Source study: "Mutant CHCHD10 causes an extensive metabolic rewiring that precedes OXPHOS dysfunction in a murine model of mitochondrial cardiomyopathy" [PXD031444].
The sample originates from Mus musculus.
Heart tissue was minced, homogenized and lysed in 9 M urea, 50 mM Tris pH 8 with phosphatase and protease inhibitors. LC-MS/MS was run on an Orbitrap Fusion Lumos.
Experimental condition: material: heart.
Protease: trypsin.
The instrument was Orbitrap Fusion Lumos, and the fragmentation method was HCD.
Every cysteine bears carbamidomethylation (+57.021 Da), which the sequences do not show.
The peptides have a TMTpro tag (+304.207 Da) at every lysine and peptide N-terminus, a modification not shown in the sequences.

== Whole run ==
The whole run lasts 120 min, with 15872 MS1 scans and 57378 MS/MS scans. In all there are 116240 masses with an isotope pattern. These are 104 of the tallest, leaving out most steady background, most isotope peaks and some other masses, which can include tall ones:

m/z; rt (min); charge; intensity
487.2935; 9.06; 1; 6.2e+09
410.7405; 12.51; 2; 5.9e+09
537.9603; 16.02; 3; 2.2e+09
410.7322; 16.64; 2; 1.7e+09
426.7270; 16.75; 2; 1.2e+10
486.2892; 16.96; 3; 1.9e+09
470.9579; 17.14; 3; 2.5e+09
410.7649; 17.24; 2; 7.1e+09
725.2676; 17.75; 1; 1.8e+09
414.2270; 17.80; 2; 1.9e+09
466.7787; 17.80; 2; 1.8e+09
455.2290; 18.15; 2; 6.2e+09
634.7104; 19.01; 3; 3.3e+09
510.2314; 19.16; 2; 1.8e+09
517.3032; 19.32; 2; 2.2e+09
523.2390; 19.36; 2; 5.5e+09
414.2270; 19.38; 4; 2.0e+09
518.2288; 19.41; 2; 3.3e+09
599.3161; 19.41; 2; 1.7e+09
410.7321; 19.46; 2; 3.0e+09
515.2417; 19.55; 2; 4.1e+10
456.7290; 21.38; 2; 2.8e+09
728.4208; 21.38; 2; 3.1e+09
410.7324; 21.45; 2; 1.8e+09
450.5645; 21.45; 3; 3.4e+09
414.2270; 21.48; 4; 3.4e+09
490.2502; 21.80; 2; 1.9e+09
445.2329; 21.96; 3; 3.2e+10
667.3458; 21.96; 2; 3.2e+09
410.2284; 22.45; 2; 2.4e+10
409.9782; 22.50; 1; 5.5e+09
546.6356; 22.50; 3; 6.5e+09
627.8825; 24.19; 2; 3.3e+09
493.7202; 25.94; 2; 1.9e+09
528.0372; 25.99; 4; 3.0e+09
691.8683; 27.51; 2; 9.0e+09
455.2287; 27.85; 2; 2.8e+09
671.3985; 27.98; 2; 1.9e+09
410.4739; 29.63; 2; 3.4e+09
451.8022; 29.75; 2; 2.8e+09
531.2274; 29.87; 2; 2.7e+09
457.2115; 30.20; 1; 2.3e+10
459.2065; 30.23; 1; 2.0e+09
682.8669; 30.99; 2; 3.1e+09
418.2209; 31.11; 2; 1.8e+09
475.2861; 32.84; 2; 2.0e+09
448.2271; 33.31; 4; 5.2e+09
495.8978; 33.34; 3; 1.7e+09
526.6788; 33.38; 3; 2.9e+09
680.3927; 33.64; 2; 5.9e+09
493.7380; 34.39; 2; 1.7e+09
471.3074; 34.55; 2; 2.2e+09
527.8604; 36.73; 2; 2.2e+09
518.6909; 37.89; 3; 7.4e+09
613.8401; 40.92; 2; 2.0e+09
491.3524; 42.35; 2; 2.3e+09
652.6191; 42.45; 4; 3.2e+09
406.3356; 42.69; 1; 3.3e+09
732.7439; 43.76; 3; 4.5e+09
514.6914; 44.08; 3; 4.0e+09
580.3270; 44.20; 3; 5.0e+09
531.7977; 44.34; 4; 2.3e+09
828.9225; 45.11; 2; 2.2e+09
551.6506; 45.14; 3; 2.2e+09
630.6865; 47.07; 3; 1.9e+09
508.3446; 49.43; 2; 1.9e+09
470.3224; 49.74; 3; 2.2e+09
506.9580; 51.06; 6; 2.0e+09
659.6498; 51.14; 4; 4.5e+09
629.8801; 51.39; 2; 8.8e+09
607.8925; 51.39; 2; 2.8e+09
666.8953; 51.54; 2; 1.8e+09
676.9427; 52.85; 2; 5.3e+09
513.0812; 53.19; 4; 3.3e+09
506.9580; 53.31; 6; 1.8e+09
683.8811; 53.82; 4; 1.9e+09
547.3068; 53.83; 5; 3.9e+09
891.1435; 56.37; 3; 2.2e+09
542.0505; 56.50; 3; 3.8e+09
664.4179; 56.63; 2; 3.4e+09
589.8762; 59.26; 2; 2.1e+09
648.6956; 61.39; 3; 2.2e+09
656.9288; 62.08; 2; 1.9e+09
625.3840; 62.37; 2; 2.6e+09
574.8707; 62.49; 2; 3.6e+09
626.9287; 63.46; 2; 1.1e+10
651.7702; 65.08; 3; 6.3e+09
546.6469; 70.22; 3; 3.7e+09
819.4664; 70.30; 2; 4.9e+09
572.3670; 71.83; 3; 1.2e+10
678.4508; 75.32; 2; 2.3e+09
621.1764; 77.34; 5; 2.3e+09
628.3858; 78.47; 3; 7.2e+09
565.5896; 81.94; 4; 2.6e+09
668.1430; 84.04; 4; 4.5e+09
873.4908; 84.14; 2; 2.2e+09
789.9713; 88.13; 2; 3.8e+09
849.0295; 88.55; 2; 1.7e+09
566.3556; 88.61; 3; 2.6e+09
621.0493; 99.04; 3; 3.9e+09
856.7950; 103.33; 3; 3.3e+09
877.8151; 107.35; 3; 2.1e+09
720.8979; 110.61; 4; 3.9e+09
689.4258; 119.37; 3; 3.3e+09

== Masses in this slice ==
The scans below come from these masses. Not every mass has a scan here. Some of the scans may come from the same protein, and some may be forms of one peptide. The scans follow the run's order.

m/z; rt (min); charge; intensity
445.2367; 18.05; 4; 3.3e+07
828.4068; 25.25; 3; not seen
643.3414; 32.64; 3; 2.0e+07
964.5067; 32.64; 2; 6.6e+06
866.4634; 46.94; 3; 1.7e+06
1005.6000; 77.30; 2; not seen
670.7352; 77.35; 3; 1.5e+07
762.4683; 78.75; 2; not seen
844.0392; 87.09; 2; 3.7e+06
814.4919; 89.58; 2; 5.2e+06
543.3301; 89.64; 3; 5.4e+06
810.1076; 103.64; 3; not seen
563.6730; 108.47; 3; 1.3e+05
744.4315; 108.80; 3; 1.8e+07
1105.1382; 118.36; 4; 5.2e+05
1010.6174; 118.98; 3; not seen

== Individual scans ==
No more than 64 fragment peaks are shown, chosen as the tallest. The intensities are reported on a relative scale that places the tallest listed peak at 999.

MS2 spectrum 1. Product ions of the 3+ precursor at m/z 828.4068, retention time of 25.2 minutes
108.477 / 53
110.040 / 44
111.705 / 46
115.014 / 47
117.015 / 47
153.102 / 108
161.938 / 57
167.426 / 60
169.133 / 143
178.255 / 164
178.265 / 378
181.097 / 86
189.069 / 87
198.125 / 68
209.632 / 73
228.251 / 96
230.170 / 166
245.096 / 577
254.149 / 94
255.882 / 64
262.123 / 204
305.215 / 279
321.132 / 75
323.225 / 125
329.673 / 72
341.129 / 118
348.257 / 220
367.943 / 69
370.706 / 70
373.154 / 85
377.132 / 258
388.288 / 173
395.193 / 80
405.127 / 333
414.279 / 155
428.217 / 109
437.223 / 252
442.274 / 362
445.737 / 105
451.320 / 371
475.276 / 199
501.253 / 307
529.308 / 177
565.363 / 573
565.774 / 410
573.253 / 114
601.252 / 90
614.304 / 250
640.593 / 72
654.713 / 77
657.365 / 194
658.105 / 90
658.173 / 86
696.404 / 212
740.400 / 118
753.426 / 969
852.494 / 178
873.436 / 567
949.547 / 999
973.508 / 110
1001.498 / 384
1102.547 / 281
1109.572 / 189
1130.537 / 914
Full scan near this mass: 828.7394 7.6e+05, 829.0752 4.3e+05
Assignments: 451.320 = y1, 565.363 = y2, 696.404 = y3, 753.426 = y4, 852.494 = y5, 949.547 = y6, 475.276 = y6^2, 1109.572 = y7, 442.274 = b1, 529.308 = b2, 657.365 = b3, 873.436 = b5, 437.223 = b5^2, 1001.498 = b6, 501.253 = b6^2, 1130.537 = b7, 565.774 = b7^2, 614.304 = b8^2, 740.400 = b4-H2O, 370.706 = b4-H2O^2, 428.217 = b5-H2O^2, 414.279 = a1, 973.508 = a6, 1102.547 = a7, 189.069 = int. GM, 245.096 = int. PM(ox), 254.149 = int. PVG, 405.127 = int. PM(ox)C, 305.215 = intact tag
Candidate: HSQTDQEPM(ox)CPVGMNK
Confidence: 99%
Close rivals: none in contention

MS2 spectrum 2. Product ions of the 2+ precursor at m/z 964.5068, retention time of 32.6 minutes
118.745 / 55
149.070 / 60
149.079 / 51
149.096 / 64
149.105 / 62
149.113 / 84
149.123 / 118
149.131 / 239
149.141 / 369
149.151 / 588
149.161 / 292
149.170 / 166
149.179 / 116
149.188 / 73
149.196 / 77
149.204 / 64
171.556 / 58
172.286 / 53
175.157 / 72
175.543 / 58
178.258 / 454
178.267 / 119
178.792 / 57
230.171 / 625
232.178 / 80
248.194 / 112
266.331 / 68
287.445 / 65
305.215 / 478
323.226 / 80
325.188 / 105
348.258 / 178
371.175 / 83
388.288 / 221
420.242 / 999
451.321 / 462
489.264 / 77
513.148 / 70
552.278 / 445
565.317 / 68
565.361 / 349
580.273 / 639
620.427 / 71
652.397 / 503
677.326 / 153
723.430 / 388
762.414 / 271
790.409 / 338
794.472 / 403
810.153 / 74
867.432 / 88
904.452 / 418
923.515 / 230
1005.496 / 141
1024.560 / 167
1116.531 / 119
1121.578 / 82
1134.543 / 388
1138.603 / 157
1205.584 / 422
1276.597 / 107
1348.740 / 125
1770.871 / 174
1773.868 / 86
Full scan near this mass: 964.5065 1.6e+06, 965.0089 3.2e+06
Assignments: 451.321 = y1, 565.361 = y2, 652.397 = y3, 723.430 = y4, 794.472 = y5, 923.515 = y6, 1024.560 = y7, 1138.603 = y8, 1348.740 = y10, 420.242 = b1, 580.273 = b2, 677.326 = b3, 790.409 = b4, 904.452 = b5, 1005.496 = b6, 1134.543 = b7, 1205.584 = b8, 1121.578 = y8-NH3, 1116.531 = b7-H2O, 552.278 = a2, 762.414 = a4, 325.188 = int. PLN, 371.175 = int. CPL, 305.215 = intact tag
Candidate: DCPLNTEAASNK
Confidence: 99%
Close rivals: none in contention

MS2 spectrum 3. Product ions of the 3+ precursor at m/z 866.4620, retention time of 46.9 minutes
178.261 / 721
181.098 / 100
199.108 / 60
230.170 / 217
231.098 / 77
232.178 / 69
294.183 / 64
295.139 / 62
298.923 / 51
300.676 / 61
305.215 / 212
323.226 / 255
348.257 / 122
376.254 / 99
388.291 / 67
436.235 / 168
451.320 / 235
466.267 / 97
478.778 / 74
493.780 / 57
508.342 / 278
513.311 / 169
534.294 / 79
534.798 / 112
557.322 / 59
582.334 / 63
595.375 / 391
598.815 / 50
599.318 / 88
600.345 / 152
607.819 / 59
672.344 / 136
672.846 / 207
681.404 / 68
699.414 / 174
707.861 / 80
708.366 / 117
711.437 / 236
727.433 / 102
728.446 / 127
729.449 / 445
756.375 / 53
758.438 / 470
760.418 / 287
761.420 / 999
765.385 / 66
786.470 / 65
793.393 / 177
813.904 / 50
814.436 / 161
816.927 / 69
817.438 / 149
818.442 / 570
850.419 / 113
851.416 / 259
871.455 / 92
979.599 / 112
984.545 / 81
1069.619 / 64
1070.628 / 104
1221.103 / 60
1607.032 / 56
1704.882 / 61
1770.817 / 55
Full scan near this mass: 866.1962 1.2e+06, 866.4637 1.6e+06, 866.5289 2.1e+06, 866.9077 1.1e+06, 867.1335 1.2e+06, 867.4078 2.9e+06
Assignments: 451.320 = y1, 508.342 = y2, 595.375 = y3, 758.438 = y4, 1069.619 = y7, 376.254 = b1, 513.311 = b2, 600.345 = b3, 300.676 = b3^2, 699.414 = b4, 814.436 = b5, 871.455 = b6, 436.235 = b6^2, 984.545 = b7, 607.819 = b9^2, 672.344 = b10^2, 707.861 = b11^2, 582.334 = b3-H2O, 681.404 = b4-H2O, 534.294 = b8-H2O^2, 598.815 = b9-H2O^2, 756.375 = b12-NH3^2, 348.257 = a1, 305.215 = intact tag, 672.846 = b10^2 iso1, 708.366 = b11^2 iso1
Candidate: AHSVN(deam)GITEEANPTIYSGK
Confidence: 99%
Close rivals: none in contention

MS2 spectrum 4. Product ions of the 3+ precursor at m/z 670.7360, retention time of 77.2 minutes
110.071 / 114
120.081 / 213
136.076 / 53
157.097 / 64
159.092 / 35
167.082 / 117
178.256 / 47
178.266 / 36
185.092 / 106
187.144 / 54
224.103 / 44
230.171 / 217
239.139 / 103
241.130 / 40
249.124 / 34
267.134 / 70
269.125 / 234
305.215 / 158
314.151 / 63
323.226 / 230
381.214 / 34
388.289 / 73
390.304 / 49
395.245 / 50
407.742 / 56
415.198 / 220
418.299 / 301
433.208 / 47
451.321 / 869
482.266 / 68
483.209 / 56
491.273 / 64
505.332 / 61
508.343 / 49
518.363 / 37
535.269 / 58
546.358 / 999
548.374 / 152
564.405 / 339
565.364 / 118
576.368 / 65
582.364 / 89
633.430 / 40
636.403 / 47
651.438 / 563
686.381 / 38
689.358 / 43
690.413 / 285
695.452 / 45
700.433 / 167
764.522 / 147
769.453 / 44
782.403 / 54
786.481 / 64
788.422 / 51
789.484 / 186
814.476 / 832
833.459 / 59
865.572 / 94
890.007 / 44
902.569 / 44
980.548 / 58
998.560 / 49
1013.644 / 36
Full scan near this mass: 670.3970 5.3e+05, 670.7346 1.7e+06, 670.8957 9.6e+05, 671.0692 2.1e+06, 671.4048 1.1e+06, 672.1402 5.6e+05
Assignments: 451.321 = y1, 564.405 = y2, 651.438 = y3, 764.522 = y4, 865.572 = y5, 418.299 = b1, 546.358 = b2, 700.433 = b4, 814.476 = b5, 998.560 = b7, 633.430 = y3-H2O, 980.548 = b7-H2O, 390.304 = a1, 518.363 = a2, 786.481 = a5, 157.097 = int. PS-CO, 167.082 = int. PS-H2O, 185.092 = int. PS, 249.124 = int. FT, 269.125 = int. PGN, 433.208 = int. PSFT, 120.081 = Imm-F, 305.215 = intact tag
Candidate: IQPGNPSFTLSLK
Confidence: 99%
Close rivals: none in contention

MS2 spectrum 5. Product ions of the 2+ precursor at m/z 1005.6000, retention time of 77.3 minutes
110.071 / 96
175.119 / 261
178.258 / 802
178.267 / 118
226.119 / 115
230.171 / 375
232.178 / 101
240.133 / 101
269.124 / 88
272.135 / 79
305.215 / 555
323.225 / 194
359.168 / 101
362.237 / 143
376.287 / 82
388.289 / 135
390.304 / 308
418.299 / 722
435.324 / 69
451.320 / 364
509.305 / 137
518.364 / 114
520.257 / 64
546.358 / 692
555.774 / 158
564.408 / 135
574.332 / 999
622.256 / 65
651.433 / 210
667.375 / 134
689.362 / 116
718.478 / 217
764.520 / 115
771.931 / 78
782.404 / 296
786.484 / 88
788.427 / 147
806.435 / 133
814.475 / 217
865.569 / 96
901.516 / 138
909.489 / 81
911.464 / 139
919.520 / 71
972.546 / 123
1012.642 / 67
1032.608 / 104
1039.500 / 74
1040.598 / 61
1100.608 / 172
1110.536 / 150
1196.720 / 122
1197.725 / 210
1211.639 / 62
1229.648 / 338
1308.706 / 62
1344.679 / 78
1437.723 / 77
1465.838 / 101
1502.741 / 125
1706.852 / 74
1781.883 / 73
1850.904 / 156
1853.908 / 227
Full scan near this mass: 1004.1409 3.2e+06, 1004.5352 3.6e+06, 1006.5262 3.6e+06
Same neutral mass as scan 4, at another charge and at about the same time. Shared peaks include that scan's b1, b2, b5, y1, y2, y3, y4 and y5.
Assignments: 451.320 = y1, 564.408 = y2, 651.433 = y3, 764.520 = y4, 865.569 = y5, 1012.642 = y6, 1196.720 = y8, 418.299 = b1, 546.358 = b2, 814.475 = b5, 1229.648 = b9-NH3, 390.304 = a1, 518.364 = a2, 786.484 = a5, 269.124 = int. PGN, 305.215 = intact tag
Candidate: IQPGNPSFTLSLK
Confidence: 99%
Close rivals: none in contention
Likely interfering peptide: GFGTDEQAIVDVVSNR, charge 2, m/z 1006.03; its peaks: 175.119 = y1, 509.305 = b2, 574.332 = y5, 667.375 = b4, 689.362 = y6, 782.404 = b5, 788.427 = y7, 901.516 = y8, 972.546 = y9, 1039.500 = b7, 1100.608 = y10, 1110.536 = b8, 1344.679 = y12, 1437.723 = b11, 1502.741 = y14

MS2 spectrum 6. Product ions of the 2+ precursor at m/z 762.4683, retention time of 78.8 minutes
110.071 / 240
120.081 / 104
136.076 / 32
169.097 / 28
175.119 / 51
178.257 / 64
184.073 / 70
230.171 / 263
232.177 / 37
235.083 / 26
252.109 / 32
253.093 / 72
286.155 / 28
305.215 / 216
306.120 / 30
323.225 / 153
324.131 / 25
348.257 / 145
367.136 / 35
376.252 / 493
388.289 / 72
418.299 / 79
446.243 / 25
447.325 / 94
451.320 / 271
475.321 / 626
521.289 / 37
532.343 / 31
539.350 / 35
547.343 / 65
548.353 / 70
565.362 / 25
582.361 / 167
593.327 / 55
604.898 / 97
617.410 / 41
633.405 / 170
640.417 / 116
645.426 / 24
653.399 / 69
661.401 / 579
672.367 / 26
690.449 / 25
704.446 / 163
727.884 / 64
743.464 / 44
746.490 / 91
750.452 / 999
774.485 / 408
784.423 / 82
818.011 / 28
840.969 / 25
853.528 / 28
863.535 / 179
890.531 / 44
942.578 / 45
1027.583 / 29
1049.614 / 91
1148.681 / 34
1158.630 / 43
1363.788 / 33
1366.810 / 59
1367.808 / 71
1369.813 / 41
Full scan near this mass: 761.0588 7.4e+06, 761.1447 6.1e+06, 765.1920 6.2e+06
Assignments: 451.320 = y1, 582.361 = y2, 653.399 = y3, 750.452 = y4, 863.535 = y5, 1049.614 = y6, 1148.681 = y7, 376.252 = b1, 475.321 = b2, 661.401 = b3, 774.485 = b4, 942.578 = b6, 853.528 = b5-H2O, 348.257 = a1, 447.325 = a2, 633.405 = a3, 746.490 = a4, 169.097 = int. PA, 286.155 = int. VW, 305.215 = intact tag
Candidate: AVWLPAMK
Confidence: 99%
Close rivals: none in contention

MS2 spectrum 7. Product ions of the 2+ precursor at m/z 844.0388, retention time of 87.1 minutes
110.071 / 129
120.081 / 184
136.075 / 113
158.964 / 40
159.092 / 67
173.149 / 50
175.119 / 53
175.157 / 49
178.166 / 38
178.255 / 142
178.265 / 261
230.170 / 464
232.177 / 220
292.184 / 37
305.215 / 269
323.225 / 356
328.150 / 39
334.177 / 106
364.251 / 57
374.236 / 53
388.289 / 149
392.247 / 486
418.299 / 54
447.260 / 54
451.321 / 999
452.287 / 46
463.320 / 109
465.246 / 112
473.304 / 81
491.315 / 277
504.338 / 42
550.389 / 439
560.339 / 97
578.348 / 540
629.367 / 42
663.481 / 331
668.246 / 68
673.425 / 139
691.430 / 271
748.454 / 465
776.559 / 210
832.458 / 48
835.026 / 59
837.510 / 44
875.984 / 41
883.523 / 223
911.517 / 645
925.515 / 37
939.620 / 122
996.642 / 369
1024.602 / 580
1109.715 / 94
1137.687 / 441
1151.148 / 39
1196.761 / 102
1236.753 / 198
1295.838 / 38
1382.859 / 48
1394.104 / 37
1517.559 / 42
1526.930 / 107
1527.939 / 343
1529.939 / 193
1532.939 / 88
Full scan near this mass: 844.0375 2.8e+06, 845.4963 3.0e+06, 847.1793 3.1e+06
Assignments: 451.321 = y1, 550.389 = y2, 776.559 = y4, 939.620 = y5, 996.642 = y6, 1196.761 = y8, 1295.838 = y9, 392.247 = b1, 491.315 = b2, 578.348 = b3, 691.430 = b4, 748.454 = b5, 911.517 = b6, 1024.602 = b7, 1137.687 = b8, 1236.753 = b9, 473.304 = b2-H2O, 560.339 = b3-H2O, 673.425 = b4-H2O, 364.251 = a1, 463.320 = a2, 883.523 = a6, 835.026 = parent-H2O^2, 334.177 = int. IGY, 447.260 = int. IGYL, 136.075 = Imm-Y, 305.215 = intact tag
Candidate: SVSIGYLLVK
Confidence: 99%
Close rivals: none in contention

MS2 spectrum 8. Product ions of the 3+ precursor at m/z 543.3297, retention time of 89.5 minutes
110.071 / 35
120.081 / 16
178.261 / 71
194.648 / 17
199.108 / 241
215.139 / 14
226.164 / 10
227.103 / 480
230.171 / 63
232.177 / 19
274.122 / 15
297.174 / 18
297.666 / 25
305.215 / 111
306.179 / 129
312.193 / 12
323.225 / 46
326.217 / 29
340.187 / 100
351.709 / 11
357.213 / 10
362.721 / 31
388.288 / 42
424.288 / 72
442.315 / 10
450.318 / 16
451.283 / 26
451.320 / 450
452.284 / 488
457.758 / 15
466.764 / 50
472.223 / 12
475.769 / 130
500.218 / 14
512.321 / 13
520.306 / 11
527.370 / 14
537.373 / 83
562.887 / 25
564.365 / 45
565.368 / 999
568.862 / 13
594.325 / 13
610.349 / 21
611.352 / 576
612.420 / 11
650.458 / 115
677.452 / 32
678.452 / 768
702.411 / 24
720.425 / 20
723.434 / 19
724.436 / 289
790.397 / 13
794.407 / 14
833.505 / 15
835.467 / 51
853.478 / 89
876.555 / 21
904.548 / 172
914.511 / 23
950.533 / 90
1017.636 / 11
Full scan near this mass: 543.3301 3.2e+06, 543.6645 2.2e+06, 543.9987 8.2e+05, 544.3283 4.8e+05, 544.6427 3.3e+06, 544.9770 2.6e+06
Assignments: 451.320 = y1, 226.164 = y1^2, 611.352 = y2, 306.179 = y2^2, 724.436 = y3, 362.721 = y3^2, 853.478 = y4, 950.533 = y5, 475.769 = y5^2, 452.284 = b1, 565.368 = b2, 678.452 = b3, 904.548 = b5, 1017.636 = b6, 594.325 = y2-NH3, 297.666 = y2-NH3^2, 835.467 = y4-H2O, 466.764 = y5-H2O^2, 424.288 = a1, 537.373 = a2, 650.458 = a3, 876.555 = a5, 199.108 = int. PE-CO, 227.103 = int. PE, 274.122 = int. LC, 340.187 = int. IPE, 500.218 = int. PELC, 120.081 = Imm-F, 305.215 = intact tag
Candidate: FLIPELCK
Confidence: 99%
Close rivals: none in contention

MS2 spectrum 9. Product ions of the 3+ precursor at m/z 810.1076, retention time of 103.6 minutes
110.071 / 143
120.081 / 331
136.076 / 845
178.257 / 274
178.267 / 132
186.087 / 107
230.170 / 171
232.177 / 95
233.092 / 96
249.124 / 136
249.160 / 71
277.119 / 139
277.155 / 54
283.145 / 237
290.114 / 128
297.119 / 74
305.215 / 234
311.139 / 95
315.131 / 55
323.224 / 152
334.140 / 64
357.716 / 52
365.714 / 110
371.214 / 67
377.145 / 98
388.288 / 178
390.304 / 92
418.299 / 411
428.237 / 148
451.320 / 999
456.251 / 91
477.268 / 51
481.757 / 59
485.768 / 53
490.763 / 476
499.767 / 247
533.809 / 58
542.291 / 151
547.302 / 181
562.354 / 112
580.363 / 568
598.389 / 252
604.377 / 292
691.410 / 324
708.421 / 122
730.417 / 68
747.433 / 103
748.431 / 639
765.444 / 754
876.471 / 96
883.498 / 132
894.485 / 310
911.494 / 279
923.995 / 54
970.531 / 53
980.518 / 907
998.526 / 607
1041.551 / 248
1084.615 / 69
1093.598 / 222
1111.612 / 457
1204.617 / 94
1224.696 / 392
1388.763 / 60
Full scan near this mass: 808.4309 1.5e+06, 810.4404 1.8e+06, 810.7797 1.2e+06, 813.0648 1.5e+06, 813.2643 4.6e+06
Assignments: 451.320 = y1, 580.363 = y2, 708.421 = y3, 765.444 = y4, 894.485 = y5, 1041.551 = y6, 1204.617 = y7, 418.299 = b1, 604.377 = b2, 691.410 = b3, 748.431 = b4, 911.494 = b5, 998.526 = b6, 1111.612 = b7, 1224.696 = b8, 562.354 = y2-H2O, 747.433 = y4-H2O, 876.471 = y5-H2O, 730.417 = b4-H2O, 980.518 = b6-H2O, 1093.598 = b7-H2O, 390.304 = a1, 883.498 = a5, 970.531 = a6, 186.087 = int. GQ, 249.124 = int. FE-CO, 249.160 = int. LY-CO, 277.119 = int. FE, 277.155 = int. LY, 283.145 = int. YF-CO, 297.119 = int. EGQ-H2O, 311.139 = int. YF, 315.131 = int. EGQ, 334.140 = int. FEG, 477.268 = int. YSLL, 120.081 = Imm-F, 136.076 = Imm-Y, 305.215 = intact tag
Candidate: LWSGYSLLYFEGQEK
Confidence: 99%
Close rivals: none in contention

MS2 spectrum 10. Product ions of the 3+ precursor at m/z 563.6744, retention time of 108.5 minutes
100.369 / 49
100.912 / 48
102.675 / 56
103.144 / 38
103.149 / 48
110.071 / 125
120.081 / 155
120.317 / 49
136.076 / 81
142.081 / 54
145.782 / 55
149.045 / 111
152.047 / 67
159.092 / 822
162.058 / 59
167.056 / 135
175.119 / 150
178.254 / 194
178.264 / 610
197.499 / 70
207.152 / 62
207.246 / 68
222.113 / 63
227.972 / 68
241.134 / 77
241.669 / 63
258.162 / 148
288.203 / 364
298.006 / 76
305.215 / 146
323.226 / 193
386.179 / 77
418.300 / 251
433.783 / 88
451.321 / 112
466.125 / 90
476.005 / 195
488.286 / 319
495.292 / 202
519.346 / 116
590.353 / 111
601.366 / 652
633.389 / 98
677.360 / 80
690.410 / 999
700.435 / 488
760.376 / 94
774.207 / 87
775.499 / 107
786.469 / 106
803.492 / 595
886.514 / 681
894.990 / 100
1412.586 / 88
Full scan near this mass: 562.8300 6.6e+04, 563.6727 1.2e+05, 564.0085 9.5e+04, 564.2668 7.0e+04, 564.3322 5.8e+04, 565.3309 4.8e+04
Assignments: 175.119 = y1, 288.203 = y2, 488.286 = y4, 601.366 = y5, 700.435 = y6, 886.514 = y7, 418.300 = b1, 519.346 = b2, 633.389 = b3, 690.410 = b4, 803.492 = b5, 786.469 = b5-NH3, 775.499 = a5, 159.092 = Imm-W, 305.215 = intact tag
Candidate: LTNGIWVLAELR
Confidence: 99%
Close rivals: none in contention

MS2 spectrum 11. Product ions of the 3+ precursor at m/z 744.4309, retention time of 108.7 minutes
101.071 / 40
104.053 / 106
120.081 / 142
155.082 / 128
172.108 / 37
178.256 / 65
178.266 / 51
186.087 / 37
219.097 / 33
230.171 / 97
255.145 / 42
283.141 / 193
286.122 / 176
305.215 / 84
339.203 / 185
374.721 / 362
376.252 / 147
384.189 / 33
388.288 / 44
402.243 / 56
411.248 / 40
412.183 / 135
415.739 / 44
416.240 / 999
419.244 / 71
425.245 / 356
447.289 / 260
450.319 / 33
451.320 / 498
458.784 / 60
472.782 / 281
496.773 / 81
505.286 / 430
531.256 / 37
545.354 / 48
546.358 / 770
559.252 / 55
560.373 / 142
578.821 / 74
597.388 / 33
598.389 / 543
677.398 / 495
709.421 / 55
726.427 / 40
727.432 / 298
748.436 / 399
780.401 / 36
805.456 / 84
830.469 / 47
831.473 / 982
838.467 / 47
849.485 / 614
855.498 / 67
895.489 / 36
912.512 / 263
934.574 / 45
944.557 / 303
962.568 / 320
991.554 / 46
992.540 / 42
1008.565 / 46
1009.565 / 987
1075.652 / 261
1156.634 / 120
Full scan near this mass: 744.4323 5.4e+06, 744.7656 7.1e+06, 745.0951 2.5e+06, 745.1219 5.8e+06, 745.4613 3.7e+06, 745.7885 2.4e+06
Assignments: 451.320 = y1, 598.389 = y2, 727.432 = y3, 855.498 = y4, 912.512 = y5, 1009.565 = y6, 505.286 = y6^2, 1156.634 = y7, 578.821 = y7^2, 376.252 = b1, 447.289 = b2, 546.358 = b3, 677.398 = b4, 748.436 = b5, 849.485 = b6, 962.568 = b7, 1075.652 = b8, 709.421 = y3-H2O, 838.467 = y4-NH3, 419.244 = y4-H2O^2, 895.489 = y5-NH3, 991.554 = y6-H2O, 992.540 = y6-NH3, 496.773 = y6-NH3^2, 831.473 = b6-H2O, 944.557 = b7-H2O, 934.574 = a7, 155.082 = int. PG, 186.087 = int. GQ, 283.141 = int. PGQ, 412.183 = int. PGQE, 559.252 = int. PGQEF, 101.071 = Imm-Q, 104.053 = Imm-M, 120.081 = Imm-F, 305.215 = intact tag
Candidate: AAVMATLLFPGQEFK
Confidence: 99%
Close rivals: none in contention

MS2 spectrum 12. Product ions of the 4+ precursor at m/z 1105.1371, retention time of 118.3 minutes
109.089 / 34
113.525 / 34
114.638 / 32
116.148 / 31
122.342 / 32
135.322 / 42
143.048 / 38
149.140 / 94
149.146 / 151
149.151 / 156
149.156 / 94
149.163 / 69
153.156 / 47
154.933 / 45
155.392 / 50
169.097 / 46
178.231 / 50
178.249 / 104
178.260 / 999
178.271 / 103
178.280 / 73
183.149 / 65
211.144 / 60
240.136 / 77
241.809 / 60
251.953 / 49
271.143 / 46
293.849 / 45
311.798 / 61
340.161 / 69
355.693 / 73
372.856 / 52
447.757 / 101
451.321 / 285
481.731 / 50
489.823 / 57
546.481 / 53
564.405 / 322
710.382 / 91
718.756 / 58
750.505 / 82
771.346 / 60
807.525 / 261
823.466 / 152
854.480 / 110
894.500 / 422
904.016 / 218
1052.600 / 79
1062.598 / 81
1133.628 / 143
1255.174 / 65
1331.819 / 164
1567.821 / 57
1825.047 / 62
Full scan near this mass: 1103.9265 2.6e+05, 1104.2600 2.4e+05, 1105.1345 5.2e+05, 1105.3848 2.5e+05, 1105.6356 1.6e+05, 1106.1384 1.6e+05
Assignments: 451.321 = y1, 564.405 = y2, 750.505 = y4, 807.525 = y5, 1331.819 = y10, 710.382 = b4, 823.466 = b5, 894.500 = b6, 1062.598 = b8, 1133.628 = b9, 854.480 = b14^2, 904.016 = b15^2, 1052.600 = b18^2, 169.097 = int. AP, 183.149 = int. PL-CO, 211.144 = int. PL, 240.136 = int. APA, 340.161 = int. PNQ
Candidate: NSFGLAPAAPLQVHVPLSPNQTVEISLPLNTVGSVLK with an M+1 precursor
Confidence: 85%
Close rivals: none in contention

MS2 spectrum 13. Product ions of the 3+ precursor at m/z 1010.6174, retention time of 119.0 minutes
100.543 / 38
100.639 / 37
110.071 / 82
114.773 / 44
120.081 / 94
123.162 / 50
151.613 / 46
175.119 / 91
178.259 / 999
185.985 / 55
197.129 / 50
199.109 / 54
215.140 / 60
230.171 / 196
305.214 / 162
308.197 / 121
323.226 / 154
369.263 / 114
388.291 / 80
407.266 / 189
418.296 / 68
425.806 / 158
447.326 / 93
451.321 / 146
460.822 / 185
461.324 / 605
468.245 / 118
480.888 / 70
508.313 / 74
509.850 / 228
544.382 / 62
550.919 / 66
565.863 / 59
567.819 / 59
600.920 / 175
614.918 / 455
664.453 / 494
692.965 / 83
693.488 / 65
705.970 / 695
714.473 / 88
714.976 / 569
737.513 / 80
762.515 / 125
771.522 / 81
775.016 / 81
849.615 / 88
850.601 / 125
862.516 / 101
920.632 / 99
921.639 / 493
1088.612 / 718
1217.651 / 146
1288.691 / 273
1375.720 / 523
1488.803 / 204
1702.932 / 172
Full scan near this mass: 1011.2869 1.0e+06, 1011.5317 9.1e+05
Assignments: 175.119 = y1, 862.516 = y7, 1088.612 = y9, 1217.651 = y10, 1288.691 = y11, 1375.720 = y12, 1488.803 = y13, 1702.932 = y15, 737.513 = b1, 369.263 = b1^2, 850.601 = b2, 425.806 = b2^2, 921.639 = b3, 461.324 = b3^2, 509.850 = b4^2, 614.918 = b6^2, 664.453 = b7^2, 714.976 = b8^2, 771.522 = b9^2, 705.970 = b8-H2O^2, 762.515 = b9-H2O^2, 197.129 = int. TL-H2O, 215.140 = int. TL, 308.197 = int. PPL, 407.266 = int. PPLV, 468.245 = int. PELQ, 508.313 = int. PPLVT, 305.214 = intact tag
Candidate: KLAPPLVTLLSAEPELQYVALR
Confidence: 99%
Close rivals: none in contention

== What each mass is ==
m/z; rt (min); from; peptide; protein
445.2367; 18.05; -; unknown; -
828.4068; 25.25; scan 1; HSQTDQEPM(ox)CPVGMNK; Col4a2
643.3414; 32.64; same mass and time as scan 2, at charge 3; DCPLNTEAASNK; Ap1b1
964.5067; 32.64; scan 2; DCPLNTEAASNK; Ap1b1
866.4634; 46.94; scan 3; AHSVN(deam)GITEEANPTIYSGK; Csde1
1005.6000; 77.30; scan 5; IQPGNPSFTLSLK; Ap1b1
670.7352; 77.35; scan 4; IQPGNPSFTLSLK; Ap1b1
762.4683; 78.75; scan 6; AVWLPAMK; Ap1b1
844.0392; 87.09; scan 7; SVSIGYLLVK; Col4a2
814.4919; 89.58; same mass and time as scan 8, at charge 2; FLIPELCK; Apip
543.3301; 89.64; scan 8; FLIPELCK; Apip
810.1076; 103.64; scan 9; LWSGYSLLYFEGQEK; Col4a2
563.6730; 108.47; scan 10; LTNGIWVLAELR; Ap1b1
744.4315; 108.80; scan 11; AAVMATLLFPGQEFK; Apip
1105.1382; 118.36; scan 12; NSFGLAPAAPLQVHVPLSPNQTVEISLPLNTVGSVLK with an M+1 precursor; Ap1b1
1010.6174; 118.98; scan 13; KLAPPLVTLLSAEPELQYVALR; Ap1b1

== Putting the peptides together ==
- Scans 1, 7 and 9: 3 peptides of Collagen alpha-2(IV) chain (Col4a2, P08122). These scans cover residues 1480-1520 of its 1707 residues.
- Scans 2, 4, 5, 6, 10, 12 and 13: 6 peptides of AP-1 complex subunit beta-1 (Ap1b1, O35643). These scans cover residues 283-304, 718-725, 766-802, 862-873 and 899-923 of its 943 residues.
- Scans 8 and 11: 2 peptides of Methylthioribulose-1-phosphate dehydratase (Apip, Q9WVQ5). These scans cover residues 25-32 and 119-133 of its 241 residues.